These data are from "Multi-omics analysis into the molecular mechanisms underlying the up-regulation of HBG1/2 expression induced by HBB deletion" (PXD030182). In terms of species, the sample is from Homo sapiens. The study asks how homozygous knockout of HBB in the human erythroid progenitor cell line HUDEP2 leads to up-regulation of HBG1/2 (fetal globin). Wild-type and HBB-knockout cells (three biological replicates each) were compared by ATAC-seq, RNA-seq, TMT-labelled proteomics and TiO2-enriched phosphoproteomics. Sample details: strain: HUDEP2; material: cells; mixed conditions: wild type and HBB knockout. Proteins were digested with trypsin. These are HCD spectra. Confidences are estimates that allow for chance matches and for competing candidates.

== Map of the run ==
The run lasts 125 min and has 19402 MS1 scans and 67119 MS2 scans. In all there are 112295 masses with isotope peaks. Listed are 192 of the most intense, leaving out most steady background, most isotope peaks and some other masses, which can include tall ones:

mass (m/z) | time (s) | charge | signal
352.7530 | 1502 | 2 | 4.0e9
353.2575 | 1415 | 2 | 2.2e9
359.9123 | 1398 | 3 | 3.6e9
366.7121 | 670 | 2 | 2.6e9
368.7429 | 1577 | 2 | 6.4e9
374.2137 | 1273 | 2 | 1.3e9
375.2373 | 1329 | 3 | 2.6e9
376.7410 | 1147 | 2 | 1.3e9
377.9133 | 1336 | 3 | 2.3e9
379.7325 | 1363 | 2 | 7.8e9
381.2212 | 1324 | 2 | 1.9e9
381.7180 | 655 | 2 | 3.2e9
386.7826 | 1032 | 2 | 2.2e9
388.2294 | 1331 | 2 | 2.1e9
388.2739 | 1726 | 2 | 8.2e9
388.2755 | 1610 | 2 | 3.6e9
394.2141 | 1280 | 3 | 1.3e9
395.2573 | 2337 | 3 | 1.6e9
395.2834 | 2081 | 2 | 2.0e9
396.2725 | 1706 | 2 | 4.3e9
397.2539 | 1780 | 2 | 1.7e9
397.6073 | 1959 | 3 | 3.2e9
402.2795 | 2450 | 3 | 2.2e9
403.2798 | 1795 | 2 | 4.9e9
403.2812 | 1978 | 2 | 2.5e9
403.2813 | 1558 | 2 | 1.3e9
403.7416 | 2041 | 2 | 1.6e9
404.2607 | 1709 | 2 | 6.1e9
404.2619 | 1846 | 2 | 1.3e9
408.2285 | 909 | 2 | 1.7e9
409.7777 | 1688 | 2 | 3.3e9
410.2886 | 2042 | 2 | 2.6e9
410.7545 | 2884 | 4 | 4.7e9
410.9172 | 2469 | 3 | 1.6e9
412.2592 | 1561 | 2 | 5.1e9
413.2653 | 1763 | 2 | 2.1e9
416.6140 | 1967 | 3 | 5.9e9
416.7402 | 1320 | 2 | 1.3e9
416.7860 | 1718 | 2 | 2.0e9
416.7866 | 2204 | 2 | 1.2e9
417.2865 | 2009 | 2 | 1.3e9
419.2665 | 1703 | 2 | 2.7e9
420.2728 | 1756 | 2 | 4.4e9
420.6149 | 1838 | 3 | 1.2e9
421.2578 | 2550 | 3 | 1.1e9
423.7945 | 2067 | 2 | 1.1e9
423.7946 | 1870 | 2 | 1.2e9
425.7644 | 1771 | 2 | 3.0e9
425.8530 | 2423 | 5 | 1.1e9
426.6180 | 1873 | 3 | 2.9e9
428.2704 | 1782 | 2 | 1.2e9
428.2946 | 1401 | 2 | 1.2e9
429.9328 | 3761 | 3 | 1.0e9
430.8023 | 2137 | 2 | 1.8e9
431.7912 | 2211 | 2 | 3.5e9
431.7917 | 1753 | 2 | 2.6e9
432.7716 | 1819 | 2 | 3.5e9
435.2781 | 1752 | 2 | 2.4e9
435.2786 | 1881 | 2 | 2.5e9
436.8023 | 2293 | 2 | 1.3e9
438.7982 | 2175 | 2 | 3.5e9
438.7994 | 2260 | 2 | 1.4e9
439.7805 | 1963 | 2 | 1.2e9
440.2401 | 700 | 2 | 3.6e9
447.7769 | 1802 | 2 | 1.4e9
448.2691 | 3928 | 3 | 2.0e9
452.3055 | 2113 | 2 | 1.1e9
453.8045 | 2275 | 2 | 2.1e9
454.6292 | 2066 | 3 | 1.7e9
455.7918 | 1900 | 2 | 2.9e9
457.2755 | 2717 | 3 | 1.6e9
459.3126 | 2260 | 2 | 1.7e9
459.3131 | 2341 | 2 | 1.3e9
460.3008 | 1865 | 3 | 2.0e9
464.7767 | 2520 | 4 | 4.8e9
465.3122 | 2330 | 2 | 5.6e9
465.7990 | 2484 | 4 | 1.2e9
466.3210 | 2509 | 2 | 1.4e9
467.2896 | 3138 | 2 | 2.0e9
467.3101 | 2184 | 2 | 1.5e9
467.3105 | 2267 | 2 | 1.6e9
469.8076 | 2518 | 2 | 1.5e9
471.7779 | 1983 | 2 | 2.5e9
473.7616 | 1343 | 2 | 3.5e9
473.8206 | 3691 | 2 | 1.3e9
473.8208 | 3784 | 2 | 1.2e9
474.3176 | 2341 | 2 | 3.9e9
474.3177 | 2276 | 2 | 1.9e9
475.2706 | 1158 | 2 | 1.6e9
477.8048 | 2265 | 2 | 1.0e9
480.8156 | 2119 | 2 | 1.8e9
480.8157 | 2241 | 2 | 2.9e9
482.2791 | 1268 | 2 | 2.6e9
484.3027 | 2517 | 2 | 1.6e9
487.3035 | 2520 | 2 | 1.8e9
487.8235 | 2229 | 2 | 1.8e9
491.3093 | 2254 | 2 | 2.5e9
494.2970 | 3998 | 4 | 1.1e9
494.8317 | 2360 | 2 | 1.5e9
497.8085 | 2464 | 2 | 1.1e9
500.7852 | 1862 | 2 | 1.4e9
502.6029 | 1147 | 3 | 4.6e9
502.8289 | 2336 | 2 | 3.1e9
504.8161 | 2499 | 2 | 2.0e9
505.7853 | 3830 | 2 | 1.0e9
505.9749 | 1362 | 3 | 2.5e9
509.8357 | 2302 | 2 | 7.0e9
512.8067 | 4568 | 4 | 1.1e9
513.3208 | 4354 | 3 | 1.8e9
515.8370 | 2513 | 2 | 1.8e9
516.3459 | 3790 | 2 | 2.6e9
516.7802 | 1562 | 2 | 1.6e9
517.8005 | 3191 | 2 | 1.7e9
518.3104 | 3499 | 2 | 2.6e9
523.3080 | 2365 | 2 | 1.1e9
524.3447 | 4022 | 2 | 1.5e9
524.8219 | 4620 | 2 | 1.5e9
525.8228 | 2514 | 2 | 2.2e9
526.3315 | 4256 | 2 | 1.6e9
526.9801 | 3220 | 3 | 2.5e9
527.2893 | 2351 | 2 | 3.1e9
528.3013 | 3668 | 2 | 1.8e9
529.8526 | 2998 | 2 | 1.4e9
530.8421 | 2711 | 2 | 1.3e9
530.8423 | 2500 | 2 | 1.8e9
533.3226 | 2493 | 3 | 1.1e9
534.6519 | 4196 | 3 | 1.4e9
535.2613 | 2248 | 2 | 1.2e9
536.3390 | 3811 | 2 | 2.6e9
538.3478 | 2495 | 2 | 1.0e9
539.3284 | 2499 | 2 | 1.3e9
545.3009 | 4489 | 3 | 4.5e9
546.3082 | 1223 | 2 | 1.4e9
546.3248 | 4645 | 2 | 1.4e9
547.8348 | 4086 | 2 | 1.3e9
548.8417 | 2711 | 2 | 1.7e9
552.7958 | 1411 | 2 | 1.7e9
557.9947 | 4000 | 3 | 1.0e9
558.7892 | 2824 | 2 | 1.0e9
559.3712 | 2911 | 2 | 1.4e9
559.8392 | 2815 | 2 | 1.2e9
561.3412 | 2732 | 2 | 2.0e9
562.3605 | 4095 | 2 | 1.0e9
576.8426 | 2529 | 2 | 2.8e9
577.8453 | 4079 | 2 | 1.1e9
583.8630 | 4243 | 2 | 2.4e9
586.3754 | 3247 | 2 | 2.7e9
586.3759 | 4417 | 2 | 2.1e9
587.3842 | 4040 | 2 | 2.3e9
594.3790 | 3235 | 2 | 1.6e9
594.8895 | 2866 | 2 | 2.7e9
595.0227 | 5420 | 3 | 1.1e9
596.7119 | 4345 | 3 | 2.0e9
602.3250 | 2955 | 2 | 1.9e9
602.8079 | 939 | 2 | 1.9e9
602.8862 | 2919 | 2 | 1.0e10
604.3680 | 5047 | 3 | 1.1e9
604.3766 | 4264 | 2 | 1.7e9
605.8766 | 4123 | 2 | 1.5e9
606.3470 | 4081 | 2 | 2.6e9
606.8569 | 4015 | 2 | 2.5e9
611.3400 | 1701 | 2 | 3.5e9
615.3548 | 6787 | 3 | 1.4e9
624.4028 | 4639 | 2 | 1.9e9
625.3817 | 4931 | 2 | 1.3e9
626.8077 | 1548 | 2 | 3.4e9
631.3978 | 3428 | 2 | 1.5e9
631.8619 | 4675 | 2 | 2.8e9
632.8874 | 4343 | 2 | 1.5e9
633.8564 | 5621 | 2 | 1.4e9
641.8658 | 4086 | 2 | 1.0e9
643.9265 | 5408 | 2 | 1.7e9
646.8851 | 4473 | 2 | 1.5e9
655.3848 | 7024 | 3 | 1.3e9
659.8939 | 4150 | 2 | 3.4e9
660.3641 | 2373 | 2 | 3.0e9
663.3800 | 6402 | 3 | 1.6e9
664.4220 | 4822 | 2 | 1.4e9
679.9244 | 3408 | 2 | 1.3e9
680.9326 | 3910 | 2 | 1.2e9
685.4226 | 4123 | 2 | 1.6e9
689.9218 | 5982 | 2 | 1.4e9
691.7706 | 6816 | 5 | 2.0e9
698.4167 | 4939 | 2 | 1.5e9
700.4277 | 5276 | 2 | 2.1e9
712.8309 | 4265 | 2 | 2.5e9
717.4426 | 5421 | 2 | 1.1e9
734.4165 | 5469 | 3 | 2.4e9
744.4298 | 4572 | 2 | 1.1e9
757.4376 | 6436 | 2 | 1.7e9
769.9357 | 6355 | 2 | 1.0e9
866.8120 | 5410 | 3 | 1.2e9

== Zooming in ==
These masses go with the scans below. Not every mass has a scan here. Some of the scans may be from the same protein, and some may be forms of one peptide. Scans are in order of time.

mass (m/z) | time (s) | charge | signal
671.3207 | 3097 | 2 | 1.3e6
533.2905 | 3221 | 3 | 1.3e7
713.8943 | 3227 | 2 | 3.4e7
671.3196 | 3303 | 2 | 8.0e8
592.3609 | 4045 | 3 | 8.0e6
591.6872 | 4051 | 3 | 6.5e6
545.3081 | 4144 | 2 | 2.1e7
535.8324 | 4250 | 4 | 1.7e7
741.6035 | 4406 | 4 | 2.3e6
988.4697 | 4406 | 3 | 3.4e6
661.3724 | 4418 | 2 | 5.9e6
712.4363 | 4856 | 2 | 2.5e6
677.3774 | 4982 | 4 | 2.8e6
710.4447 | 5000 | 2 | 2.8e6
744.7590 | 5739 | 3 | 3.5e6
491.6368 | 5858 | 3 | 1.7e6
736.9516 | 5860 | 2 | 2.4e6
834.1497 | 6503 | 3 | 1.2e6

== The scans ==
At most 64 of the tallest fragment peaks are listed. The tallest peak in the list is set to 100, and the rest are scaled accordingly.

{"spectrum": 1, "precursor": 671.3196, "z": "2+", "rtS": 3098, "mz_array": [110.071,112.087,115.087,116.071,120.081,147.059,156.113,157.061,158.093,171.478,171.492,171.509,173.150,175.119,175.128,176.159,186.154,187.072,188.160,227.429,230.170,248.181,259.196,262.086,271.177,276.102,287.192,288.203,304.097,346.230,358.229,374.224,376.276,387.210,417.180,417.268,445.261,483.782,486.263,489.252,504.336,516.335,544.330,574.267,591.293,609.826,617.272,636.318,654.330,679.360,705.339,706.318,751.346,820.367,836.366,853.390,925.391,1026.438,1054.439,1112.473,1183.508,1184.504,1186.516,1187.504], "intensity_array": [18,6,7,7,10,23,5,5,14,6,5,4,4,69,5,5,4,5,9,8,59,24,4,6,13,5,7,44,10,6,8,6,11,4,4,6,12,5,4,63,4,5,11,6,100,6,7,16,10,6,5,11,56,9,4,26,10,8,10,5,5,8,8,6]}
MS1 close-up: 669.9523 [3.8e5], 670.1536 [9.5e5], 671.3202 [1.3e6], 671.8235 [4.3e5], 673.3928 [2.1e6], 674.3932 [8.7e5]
Fragment ions:
ion	m/z
y1	175.119
y2	288.203
y4	591.293
y5	706.318
y6	853.390
b1	287.192
b2	374.224
b3	489.252
b4	636.318
b5	751.346
b6	925.391
b7	1054.439
y1-NH3	158.093
y2-NH3	271.177
y4-NH3	574.267
y6-NH3	836.366
a1	259.196
a2	346.230
a7	1026.438
C[+71.0371]E-CO internal	276.102
C[+71.0371]E internal	304.097
C[+71.0371]EL internal	417.180
immonium R-NH3	112.087
immonium F	120.081
intact tag	230.170
Leading candidate: [+229.1629]-GSDFDC[+71.0371]ELR
Confidence: good, 90%
Next best: none found

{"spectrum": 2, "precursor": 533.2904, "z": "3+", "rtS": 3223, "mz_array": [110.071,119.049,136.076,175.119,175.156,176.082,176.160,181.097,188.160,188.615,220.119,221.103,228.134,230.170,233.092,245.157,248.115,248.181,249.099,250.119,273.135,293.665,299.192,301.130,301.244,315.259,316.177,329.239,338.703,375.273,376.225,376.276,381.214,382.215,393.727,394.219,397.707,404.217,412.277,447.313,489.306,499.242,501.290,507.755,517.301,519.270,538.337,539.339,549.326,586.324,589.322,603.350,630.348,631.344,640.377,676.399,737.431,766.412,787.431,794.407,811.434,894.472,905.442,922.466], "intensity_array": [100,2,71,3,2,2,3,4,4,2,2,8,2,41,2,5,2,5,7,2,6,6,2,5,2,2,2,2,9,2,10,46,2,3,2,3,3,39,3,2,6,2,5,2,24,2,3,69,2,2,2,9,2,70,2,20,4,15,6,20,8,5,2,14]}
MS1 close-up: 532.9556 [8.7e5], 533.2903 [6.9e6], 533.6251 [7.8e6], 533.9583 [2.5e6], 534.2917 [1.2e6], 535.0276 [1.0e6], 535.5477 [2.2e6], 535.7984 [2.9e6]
Fragment ions:
ion	m/z
y1	376.276
y2	539.339
y3	676.399
y3++	338.703
b1	404.217
b2	517.301
b3	631.344
b4	794.407
b5	922.466
y4-NH3	787.431
y4-NH3++	394.219
b5-NH3	905.442
a1	376.225
a2	489.306
a3	603.350
a4	766.412
a5	894.472
LN internal	228.134
HY-CO internal	273.135
HY internal	301.130
immonium H	110.071
immonium Y	136.076
intact tag	230.170
Leading candidate: [+229.1629]-C[+71.0371]LNYQHYK[+229.1629]
Confidence: good, 90%
Next best: none found

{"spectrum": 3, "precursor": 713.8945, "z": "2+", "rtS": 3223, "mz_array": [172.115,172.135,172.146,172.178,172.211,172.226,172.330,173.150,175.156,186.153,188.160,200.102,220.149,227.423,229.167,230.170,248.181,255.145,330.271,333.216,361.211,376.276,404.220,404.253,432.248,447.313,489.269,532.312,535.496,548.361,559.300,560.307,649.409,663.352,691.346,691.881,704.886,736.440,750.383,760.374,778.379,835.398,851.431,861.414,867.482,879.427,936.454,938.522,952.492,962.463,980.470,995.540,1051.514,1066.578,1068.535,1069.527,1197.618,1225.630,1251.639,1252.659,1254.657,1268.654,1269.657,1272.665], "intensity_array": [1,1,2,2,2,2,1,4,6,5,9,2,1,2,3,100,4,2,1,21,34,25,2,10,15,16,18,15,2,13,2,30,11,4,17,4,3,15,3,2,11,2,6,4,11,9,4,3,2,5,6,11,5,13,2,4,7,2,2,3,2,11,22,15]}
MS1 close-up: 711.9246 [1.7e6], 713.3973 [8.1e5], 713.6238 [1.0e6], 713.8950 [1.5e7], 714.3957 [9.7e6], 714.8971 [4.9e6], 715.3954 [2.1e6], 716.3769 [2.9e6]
Fragment ions:
ion	m/z
y1	376.276
y2	447.313
y3	548.361
y4	649.409
y5	736.440
y6	867.482
y7	938.522
y8	995.540
y9	1066.578
b1	361.211
b2	432.248
b3	489.269
b4	560.307
b5	691.346
b6	778.379
b7	879.427
b8	980.470
b9	1051.514
b6-H2O	760.374
b7-H2O	861.414
b8-H2O	962.463
a1	333.216
a2	404.253
a4	532.312
a5	663.352
a6	750.383
a7	851.431
precursor-H2O++	704.886
AGA internal	200.102
intact tag	230.170
Leading candidate: [TMT6plex]-MAGAMSTTAK[TMT6plex]
Confidence: firm, 99%
Next best: none found

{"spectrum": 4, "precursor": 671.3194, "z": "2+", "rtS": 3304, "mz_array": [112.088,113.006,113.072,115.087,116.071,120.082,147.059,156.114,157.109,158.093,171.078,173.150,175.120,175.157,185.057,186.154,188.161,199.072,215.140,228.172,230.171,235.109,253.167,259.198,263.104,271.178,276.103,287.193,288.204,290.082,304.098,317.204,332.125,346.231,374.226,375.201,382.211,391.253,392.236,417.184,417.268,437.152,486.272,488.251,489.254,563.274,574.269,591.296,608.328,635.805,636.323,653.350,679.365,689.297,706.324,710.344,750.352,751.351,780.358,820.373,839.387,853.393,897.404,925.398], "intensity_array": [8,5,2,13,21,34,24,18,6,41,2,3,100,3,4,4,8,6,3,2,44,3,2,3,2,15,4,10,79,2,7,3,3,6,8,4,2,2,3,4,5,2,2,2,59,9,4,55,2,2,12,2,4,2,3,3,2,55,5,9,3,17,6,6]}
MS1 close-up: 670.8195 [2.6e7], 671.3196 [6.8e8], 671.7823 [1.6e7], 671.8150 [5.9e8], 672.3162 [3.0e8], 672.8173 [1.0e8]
Same precursor as scan 1, but 3 min later. The peaks in common include scan 1's b4, b5, b6, y1, y2, y4, y5 and y6.
Fragment ions:
ion	m/z
y1	175.120
y2	288.204
y4	591.296
y5	706.324
y6	853.393
b1	287.193
b2	374.226
b3	489.254
b4	636.323
b5	751.351
b6	925.398
y1-H2O	157.109
y1-NH3	158.093
y2-NH3	271.178
y4-NH3	574.269
y5-NH3	689.297
a1	259.198
a2	346.231
a4	608.328
a6	897.404
DF-CO internal	235.109
DF internal	263.104
C[+71.0371]E-CO internal	276.103
DC[+71.0371] internal	290.082
C[+71.0371]E internal	304.098
C[+71.0371]EL internal	417.184
FDC[+71.0371] internal	437.152
immonium R-NH3	112.088
immonium F	120.082
intact tag	230.171
Leading candidate: [+229.1629]-GSDFDC[+71.0371]ELR
Confidence: good, 90%
Next best: none found

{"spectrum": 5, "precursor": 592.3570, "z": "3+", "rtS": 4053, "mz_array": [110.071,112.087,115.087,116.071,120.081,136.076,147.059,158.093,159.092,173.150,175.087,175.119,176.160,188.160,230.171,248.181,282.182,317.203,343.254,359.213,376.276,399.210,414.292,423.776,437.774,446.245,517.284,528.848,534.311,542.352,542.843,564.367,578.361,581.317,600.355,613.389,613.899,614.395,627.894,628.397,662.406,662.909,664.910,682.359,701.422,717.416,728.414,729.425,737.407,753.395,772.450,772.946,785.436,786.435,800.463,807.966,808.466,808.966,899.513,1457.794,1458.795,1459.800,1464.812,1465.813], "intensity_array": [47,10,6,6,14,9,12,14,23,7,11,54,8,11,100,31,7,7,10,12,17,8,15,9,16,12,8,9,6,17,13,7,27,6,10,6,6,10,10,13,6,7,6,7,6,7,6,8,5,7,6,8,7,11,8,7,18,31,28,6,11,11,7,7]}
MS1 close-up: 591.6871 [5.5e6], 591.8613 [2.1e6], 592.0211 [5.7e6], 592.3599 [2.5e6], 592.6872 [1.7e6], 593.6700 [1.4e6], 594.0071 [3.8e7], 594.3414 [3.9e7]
Fragment ions:
ion	m/z
y1	175.119
y8	899.513
b1	317.203
b2	446.245
b3	517.284
b4++	437.774
b6++	542.843
b7++	578.361
b8++	627.894
y1-NH3	158.093
y7-NH3	785.436
PLA internal	282.182
immonium R-NH3	112.087
intact tag	230.171
b8++ isotope	628.397
y7-NH3 isotope	786.435
Leading candidate: [+229.1629]-SEAK[+229.1629]PLAVC[+71.0371]LGR selected as M+2
Confidence: good, 90%
Next best: none found

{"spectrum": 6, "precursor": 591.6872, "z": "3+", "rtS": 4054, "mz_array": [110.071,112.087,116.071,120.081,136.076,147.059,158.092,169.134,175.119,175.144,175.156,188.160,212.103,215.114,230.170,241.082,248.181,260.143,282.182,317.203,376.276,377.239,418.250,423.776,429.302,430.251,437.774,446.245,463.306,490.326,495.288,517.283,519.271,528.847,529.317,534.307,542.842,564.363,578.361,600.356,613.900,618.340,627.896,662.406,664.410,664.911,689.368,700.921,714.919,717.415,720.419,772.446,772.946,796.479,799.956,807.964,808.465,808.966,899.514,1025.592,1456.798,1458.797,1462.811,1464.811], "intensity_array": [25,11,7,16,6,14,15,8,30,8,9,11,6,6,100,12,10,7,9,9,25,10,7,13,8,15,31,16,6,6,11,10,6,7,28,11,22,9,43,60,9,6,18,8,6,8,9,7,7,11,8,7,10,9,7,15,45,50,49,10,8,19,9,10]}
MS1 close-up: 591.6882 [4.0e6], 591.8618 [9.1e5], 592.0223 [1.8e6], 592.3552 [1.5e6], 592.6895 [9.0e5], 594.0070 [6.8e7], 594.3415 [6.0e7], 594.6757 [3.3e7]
Fragment ions:
ion	m/z
y1	175.119
y4	519.271
y4++	260.143
y5	618.340
y8	899.514
y10++	664.410
b1	317.203
b2	446.245
b3	517.283
b4++	437.774
b6++	542.842
b7++	578.361
b8++	627.896
b9++	714.919
y1-NH3	158.092
y2-NH3	215.114
y11-NH3++	720.419
a2	418.250
PLA internal	282.182
immonium R-NH3	112.087
intact tag	230.170
y10++ isotope	664.911
Leading candidate: [+229.1629]-SEAK[+229.1629]PLAVC[+71.0371]LGR
Confidence: good, 90%
Next best: none found

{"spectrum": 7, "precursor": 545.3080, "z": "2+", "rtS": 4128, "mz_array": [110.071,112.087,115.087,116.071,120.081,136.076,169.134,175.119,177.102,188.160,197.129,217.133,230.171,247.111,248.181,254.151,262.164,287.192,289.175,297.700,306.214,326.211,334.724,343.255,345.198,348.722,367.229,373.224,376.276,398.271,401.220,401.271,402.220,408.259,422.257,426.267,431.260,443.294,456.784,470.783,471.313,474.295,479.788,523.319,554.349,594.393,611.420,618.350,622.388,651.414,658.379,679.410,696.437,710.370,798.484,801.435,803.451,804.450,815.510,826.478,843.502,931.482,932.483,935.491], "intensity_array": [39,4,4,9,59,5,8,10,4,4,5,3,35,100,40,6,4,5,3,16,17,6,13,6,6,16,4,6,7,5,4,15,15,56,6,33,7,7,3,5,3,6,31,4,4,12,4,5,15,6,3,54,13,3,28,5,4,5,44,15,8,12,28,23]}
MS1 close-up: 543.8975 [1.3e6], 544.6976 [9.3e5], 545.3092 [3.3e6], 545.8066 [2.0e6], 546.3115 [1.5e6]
Fragment ions:
ion	m/z
y2	247.111
y7++	402.220
b1	287.192
b2	443.294
b5	696.437
b5++	348.722
b6	843.502
b6++	422.257
b7++	470.783
b2-NH3	426.267
b3-NH3	523.319
b4-NH3	622.388
b5-NH3	679.410
b6-NH3	826.478
a6	815.510
PVG internal	254.151
PVGF internal	401.220
immonium R-NH3	112.087
immonium F	120.081
intact tag	230.171
Leading candidate: [TMT6plex]-GRPVGFPM
Confidence: good, 90%
Next best: none found

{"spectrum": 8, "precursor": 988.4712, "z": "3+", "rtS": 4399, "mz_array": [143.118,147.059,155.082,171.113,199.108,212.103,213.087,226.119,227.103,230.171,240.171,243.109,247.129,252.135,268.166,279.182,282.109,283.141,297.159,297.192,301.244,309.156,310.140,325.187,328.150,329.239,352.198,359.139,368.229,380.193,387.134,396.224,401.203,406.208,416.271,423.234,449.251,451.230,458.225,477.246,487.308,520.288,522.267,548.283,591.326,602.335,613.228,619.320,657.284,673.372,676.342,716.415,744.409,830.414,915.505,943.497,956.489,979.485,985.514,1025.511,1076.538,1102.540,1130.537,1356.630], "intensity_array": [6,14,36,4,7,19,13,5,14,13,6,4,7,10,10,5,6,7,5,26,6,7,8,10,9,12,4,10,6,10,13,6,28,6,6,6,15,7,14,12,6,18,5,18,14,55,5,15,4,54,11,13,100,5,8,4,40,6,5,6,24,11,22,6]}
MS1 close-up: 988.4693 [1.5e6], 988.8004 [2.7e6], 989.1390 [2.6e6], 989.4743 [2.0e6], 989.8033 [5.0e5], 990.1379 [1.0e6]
Fragment ions:
ion	m/z
y2	247.129
y4	401.203
y5	458.225
y12	979.485
y13	1076.538
b1	329.239
b2	416.271
b3	487.308
b4	602.335
b5	673.372
b6	744.409
b8	956.489
b9	1130.537
b11	1356.630
a1	301.244
a6	716.415
a9	1102.540
GI-CO internal	143.118
PG internal	155.082
GI internal	171.113
TP internal	199.108
GPG internal	212.103
PD internal	213.087
PGA internal	226.119
PE internal	227.103
NQ internal	243.109
PPG internal	252.135
PGI internal	268.166
GPGA internal	283.141
PGPG internal	309.156
PET-H2O internal	310.140
GPGI internal	325.187
PET internal	328.150
PGPGA internal	380.193
PDC[+71.0371] internal	387.134
PPGPG internal	406.208
PGPGAA internal	451.230
PPGPGA internal	477.246
PDC[+71.0371]PE internal	613.228
PETSNQ internal	657.284
intact tag	230.171
Leading candidate: [+229.1629]-VSADAAPDC[+71.0371]PETSNQTPPGPGAAAGPGID
Confidence: good, 90%
Next best: none found

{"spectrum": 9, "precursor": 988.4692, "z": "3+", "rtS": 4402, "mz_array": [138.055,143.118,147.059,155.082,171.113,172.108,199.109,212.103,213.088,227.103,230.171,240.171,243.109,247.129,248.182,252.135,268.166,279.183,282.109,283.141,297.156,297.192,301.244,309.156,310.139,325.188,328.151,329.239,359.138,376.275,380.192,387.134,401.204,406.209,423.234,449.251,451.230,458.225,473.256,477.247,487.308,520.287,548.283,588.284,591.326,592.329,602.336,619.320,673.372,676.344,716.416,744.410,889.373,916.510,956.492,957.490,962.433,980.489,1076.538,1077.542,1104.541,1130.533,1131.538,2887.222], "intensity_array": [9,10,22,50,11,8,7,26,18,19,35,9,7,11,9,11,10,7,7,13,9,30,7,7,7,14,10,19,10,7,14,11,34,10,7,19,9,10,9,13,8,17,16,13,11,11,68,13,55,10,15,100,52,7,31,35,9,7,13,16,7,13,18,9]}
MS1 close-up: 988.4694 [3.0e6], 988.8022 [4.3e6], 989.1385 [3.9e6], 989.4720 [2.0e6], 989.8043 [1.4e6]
Same precursor as scan 8 and at about the same time. The peaks in common include scan 8's b5, b6, b8, b9, y2, y4, y5 and y13.
Fragment ions:
ion	m/z
y2	247.129
y4	401.204
y5	458.225
y13	1076.538
b1	329.239
b3	487.308
b4	602.336
b5	673.372
b6	744.410
b8	956.492
b9	1130.533
a1	301.244
a6	716.416
GPG internal	212.103
PPG internal	252.135
PGI internal	268.166
GPGA internal	283.141
PGAA internal	297.156
PGPG internal	309.156
PET-H2O internal	310.139
GPGI internal	325.188
PET internal	328.151
PGPGA internal	380.192
PDC[+71.0371] internal	387.134
PPGPG internal	406.209
PGPGAA internal	451.230
PPGPGA internal	477.247
intact tag	230.171
b8 isotope	957.490
y13 isotope	1077.542
b9 isotope	1131.538
Leading candidate: [+229.1629]-VSADAAPDC[+71.0371]PETSNQTPPGPGAAAGPGID
Confidence: good, 90%
Next best: none found

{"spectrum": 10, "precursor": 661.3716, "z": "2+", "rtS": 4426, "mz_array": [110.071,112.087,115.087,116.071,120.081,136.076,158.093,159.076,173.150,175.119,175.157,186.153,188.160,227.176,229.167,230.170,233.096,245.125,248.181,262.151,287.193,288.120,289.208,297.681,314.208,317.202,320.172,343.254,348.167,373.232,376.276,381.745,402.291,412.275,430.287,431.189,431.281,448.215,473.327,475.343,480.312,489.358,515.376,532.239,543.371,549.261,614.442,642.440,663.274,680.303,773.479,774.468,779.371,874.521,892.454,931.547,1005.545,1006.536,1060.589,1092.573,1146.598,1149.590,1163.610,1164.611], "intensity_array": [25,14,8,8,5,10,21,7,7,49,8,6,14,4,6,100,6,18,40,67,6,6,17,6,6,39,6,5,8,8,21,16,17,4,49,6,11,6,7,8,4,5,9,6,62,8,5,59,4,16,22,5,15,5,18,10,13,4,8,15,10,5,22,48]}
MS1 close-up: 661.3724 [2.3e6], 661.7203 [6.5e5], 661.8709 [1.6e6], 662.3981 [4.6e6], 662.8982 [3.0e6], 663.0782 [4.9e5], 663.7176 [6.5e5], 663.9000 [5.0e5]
Fragment ions:
ion	m/z
y1	175.119
y2	262.151
y4	448.215
y5	549.261
y6	680.303
y7	779.371
y8	892.454
y9	1005.545
b1	317.202
b2	430.287
b3	543.371
b4	642.440
b5	773.479
b6	874.521
b7	931.547
b8	1060.589
y1-NH3	158.093
y2-NH3	245.125
y4-NH3	431.189
y5-NH3	532.239
y6-NH3	663.274
b2-H2O	412.275
a1	289.208
a2	402.291
a3	515.376
a4	614.442
TG internal	159.076
LL internal	227.176
MT internal	233.096
TGE internal	288.120
immonium R-NH3	112.087
intact tag	230.170
Leading candidate: [TMT6plex]-SLLVMTGESR
Confidence: firm, 99%
Next best: none found

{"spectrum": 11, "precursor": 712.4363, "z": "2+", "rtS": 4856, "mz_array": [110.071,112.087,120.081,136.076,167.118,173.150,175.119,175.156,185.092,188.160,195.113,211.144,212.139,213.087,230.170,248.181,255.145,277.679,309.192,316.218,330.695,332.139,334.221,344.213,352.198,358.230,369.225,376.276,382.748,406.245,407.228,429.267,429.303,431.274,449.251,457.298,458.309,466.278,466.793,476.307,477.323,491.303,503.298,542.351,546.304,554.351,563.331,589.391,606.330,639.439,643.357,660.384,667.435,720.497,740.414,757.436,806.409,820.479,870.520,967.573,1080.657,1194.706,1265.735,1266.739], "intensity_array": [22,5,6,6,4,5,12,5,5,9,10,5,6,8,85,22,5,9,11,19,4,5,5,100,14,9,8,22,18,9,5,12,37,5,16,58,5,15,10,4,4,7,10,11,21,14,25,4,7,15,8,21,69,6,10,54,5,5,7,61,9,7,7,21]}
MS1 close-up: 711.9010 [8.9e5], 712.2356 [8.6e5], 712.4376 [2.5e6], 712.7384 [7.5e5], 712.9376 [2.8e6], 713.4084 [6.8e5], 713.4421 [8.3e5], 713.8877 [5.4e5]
Fragment ions:
ion	m/z
y1	175.119
y3	369.225
y4	466.278
y5	563.331
y6	660.384
y6++	330.695
y7	757.436
y8	870.520
y9	967.573
y10	1080.657
b1	344.213
b2	457.298
b3	554.351
b4	667.435
y2-NH3	255.145
y3-NH3	352.198
y4-NH3	449.251
y5-NH3	546.304
y6-NH3	643.357
y7-NH3	740.414
a1	316.218
a2	429.303
a4	639.439
PP-CO internal	167.118
PP internal	195.113
LP internal	211.144
immonium R-NH3	112.087
intact tag	230.170
Leading candidate: [TMT6plex]-NLPLPPPPPPR
Confidence: firm, 99%
Next best: none found

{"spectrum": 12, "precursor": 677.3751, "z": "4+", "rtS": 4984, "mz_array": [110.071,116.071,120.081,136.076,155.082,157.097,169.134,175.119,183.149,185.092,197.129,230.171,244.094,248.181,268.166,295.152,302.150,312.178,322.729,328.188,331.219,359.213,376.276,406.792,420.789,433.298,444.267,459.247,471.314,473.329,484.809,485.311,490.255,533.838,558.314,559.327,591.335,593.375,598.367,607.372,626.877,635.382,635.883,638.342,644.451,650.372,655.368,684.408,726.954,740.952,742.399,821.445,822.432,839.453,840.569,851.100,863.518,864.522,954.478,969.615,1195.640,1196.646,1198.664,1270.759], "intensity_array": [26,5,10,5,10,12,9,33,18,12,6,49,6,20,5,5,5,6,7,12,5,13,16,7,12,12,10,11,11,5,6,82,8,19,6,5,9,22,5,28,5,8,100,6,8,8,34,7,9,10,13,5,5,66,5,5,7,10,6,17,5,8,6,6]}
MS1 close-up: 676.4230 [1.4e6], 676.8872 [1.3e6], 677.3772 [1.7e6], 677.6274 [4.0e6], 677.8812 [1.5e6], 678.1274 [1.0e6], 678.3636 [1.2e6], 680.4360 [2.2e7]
Fragment ions:
ion	m/z
y1	175.119
y2	312.178
y3	459.247
y4	558.314
y5	655.368
y5++	328.188
y6	742.399
y7	839.453
y8	954.478
b2	644.451
b2++	322.729
b4	840.569
b4++	420.789
b5	969.615
b5++	485.311
b6++	533.838
b7++	607.372
b8	1270.759
b8++	635.883
b9++	684.408
b10++	740.952
y2-NH3	295.152
y5-NH3	638.342
y7-H2O	821.445
y7-NH3	822.432
b7-H2O++	598.367
b8-H2O++	626.877
GP internal	155.082
PS-CO internal	157.097
PV-CO internal	169.134
PS internal	185.092
PV internal	197.129
QD internal	244.094
GPI internal	268.166
PFG internal	302.150
immonium H	110.071
immonium F	120.081
intact tag	230.171
Leading candidate: [TMT6plex]-GK[TMT6plex]PVEPFGPIGSQDPSPVFHR
Confidence: firm, 99%
Next best: none found

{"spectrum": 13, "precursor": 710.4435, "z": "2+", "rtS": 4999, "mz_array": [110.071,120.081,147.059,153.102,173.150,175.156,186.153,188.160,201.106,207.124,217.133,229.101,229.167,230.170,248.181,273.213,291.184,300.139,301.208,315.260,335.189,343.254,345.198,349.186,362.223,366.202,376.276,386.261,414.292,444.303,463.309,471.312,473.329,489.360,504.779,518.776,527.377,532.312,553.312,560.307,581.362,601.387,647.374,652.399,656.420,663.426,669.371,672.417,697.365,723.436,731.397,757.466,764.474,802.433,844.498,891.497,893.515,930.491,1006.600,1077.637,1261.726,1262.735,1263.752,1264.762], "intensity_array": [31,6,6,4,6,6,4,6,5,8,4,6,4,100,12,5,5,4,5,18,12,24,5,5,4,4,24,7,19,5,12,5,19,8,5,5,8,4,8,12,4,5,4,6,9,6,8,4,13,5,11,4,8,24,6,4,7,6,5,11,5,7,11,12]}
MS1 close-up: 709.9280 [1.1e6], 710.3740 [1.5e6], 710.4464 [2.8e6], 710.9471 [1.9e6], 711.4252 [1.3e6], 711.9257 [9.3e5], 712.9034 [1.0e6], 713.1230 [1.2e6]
Fragment ions:
ion	m/z
y1	376.276
y2	463.309
y4	663.426
y5	764.474
y6	893.515
y7	1006.600
y8	1077.637
b1	343.254
b2	414.292
b3	527.377
b4	656.420
b5	757.466
b6	844.498
a1	315.260
intact tag	230.170
Leading candidate: [TMT6plex]-IALETSLSK[TMT6plex]
Confidence: firm, 99%
Next best: none found

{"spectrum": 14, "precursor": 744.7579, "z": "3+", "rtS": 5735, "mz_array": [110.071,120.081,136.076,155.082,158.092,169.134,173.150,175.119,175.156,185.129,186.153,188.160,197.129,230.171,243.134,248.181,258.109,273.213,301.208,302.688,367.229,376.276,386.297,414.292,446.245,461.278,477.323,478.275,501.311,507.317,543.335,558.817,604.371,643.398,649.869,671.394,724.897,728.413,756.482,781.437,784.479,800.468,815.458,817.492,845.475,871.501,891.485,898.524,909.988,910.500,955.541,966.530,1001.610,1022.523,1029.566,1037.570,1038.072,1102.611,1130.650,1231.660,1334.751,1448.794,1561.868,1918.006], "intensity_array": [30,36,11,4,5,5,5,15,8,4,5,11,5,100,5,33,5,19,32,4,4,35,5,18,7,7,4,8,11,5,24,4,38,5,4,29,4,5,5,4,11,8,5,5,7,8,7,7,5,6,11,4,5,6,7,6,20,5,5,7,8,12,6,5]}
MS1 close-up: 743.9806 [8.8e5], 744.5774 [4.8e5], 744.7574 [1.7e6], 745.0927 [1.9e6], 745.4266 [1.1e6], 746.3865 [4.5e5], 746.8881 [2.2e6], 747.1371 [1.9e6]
Fragment ions:
ion	m/z
y1	376.276
y2	507.317
y3	604.371
y3++	302.688
y5	817.492
y7	1001.610
y7++	501.311
y8	1130.650
y10	1334.751
y11	1448.794
y11++	724.897
y12	1561.868
y12++	781.437
y13++	845.475
y14++	909.988
y15++	966.530
b1	301.208
b2	414.292
b3	543.335
b4	671.394
b5	784.479
b6	898.524
b7	955.541
b8	1102.611
b9	1231.660
y5-NH3	800.468
y6-NH3	871.501
a1	273.213
a2	386.297
a4	643.398
a5	756.482
LA internal	185.129
LE internal	243.134
EQ internal	258.109
immonium F	120.081
intact tag	230.171
Leading candidate: [TMT6plex]-ALEQLNGFELAGRPMK[TMT6plex]
Confidence: firm, 99%
Next best: none found

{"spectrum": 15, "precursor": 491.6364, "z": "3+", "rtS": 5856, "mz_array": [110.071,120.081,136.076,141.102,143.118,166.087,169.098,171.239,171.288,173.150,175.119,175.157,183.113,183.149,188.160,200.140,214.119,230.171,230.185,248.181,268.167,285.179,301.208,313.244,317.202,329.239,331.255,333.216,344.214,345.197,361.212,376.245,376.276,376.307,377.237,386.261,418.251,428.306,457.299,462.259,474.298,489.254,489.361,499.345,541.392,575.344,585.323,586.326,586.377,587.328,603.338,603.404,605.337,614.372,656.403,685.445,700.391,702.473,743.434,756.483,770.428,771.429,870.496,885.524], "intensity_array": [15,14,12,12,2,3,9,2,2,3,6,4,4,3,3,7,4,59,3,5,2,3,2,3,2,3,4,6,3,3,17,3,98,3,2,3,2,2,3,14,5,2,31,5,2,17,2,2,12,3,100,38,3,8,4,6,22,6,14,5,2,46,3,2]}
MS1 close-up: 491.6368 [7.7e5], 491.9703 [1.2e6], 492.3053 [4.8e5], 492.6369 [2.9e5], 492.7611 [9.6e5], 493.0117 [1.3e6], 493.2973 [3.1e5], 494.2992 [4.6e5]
Fragment ions:
ion	m/z
y1	376.276
y2	489.361
y3	603.404
y4	702.473
b1	361.212
b3	603.338
b4	700.391
b5	771.429
b6	870.496
y3-NH3	586.377
y4-NH3	685.445
y5-NH3	756.483
b3-H2O	585.323
a1	333.216
a2	462.259
a3	575.344
a5	743.434
PA-CO internal	141.102
PA internal	169.098
VN internal	214.119
PAV internal	268.167
intact tag	230.171
Leading candidate: [TMT6plex]-MELPAVNLK[TMT6plex]
Confidence: firm, 98%
Next best: none found

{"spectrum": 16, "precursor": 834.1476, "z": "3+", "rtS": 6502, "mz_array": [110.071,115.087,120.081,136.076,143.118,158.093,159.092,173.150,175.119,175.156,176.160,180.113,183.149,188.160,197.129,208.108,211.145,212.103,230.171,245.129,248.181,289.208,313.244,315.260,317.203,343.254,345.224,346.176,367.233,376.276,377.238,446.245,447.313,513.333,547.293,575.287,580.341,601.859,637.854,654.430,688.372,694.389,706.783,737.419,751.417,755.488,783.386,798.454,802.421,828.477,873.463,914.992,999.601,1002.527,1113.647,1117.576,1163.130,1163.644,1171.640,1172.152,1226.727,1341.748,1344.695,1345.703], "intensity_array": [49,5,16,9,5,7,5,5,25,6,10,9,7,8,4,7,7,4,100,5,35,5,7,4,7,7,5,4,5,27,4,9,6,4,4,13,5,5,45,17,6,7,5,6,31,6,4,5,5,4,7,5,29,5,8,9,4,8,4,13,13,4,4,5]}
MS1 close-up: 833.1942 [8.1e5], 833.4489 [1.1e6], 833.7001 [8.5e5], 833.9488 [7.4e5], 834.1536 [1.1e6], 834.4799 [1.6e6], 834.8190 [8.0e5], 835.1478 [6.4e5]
Fragment ions:
ion	m/z
y1	175.119
y3	345.224
y6	654.430
y9	999.601
y10	1113.647
y11	1226.727
y12	1341.748
b1	317.203
b2	446.245
b3	575.287
b4	688.372
b5	802.421
b6++	580.341
b7++	637.854
b8++	694.389
b9++	751.417
y1-NH3	158.093
b12-H2O++	914.992
a1	289.208
a3	547.293
precursor-NH3+++	828.477
PL-CO internal	183.149
PL internal	211.145
NP internal	212.103
PF internal	245.129
PFT internal	346.176
PLVG internal	367.233
immonium F	120.081
intact tag	230.171
Leading candidate: [TMT6plex]-SEELNK[TMT6plex]DLNPFTPLVGIR
Confidence: firm, 99%
Next best: none found

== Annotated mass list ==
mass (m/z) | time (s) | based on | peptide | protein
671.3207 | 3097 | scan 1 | [+229.1629]-GSDFDC[+71.0371]ELR | HNRNPK
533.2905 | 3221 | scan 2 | [+229.1629]-C[+71.0371]LNYQHYK[+229.1629] | HNRNPK
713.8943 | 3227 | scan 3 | [TMT6plex]-MAGAMSTTAK[TMT6plex] | CHMP2B
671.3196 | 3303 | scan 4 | [+229.1629]-GSDFDC[+71.0371]ELR | HNRNPK
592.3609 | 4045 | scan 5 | [+229.1629]-SEAK[+229.1629]PLAVC[+71.0371]LGR selected as M+2 | YRDC
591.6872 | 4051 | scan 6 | [+229.1629]-SEAK[+229.1629]PLAVC[+71.0371]LGR | YRDC
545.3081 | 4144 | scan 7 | [TMT6plex]-GRPVGFPM | HNRNPK
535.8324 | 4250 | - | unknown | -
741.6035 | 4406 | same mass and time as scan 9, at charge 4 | [+229.1629]-VSADAAPDC[+71.0371]PETSNQTPPGPGAAAGPGID | TRMT1
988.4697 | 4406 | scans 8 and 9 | [+229.1629]-VSADAAPDC[+71.0371]PETSNQTPPGPGAAAGPGID | TRMT1
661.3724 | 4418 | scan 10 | [TMT6plex]-SLLVMTGESR | ALKBH8
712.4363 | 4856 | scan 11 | [TMT6plex]-NLPLPPPPPPR | HNRNPK
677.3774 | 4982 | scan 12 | [TMT6plex]-GK[TMT6plex]PVEPFGPIGSQDPSPVFHR | ALKBH8
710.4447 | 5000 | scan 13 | [TMT6plex]-IALETSLSK[TMT6plex] | ICAM3
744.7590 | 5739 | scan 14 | [TMT6plex]-ALEQLNGFELAGRPMK[TMT6plex] | RBM39
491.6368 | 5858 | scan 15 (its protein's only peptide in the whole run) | [TMT6plex]-MELPAVNLK[TMT6plex] | AGTRAP (rests on one peptide)
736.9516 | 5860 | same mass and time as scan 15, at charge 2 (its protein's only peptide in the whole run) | [TMT6plex]-MELPAVNLK[TMT6plex] | AGTRAP (rests on one peptide)
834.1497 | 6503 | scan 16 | [TMT6plex]-SEELNK[TMT6plex]DLNPFTPLVGIR | YRDC

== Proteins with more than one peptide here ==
- Scans 1, 2, 4, 7 and 11: 4 peptides of Heterogeneous nuclear ribonucleoprotein K (HNRNPK, P61978). These scans cover residues 132-148, 248-255 and 306-316 of its 463 residues.
- Scans 5, 6 and 16: 2 peptides of Threonylcarbamoyl-AMP synthase (YRDC, Q86U90). These scans cover residues 113-124 and 156-173 of its 279 residues.
- Scans 10 and 12: 2 peptides of tRNA (carboxymethyluridine(34)-5-O)-methyltransferase ALKBH8 (ALKBH8, Q96BT7). These scans cover residues 278-287 and 605-625 of its 664 residues.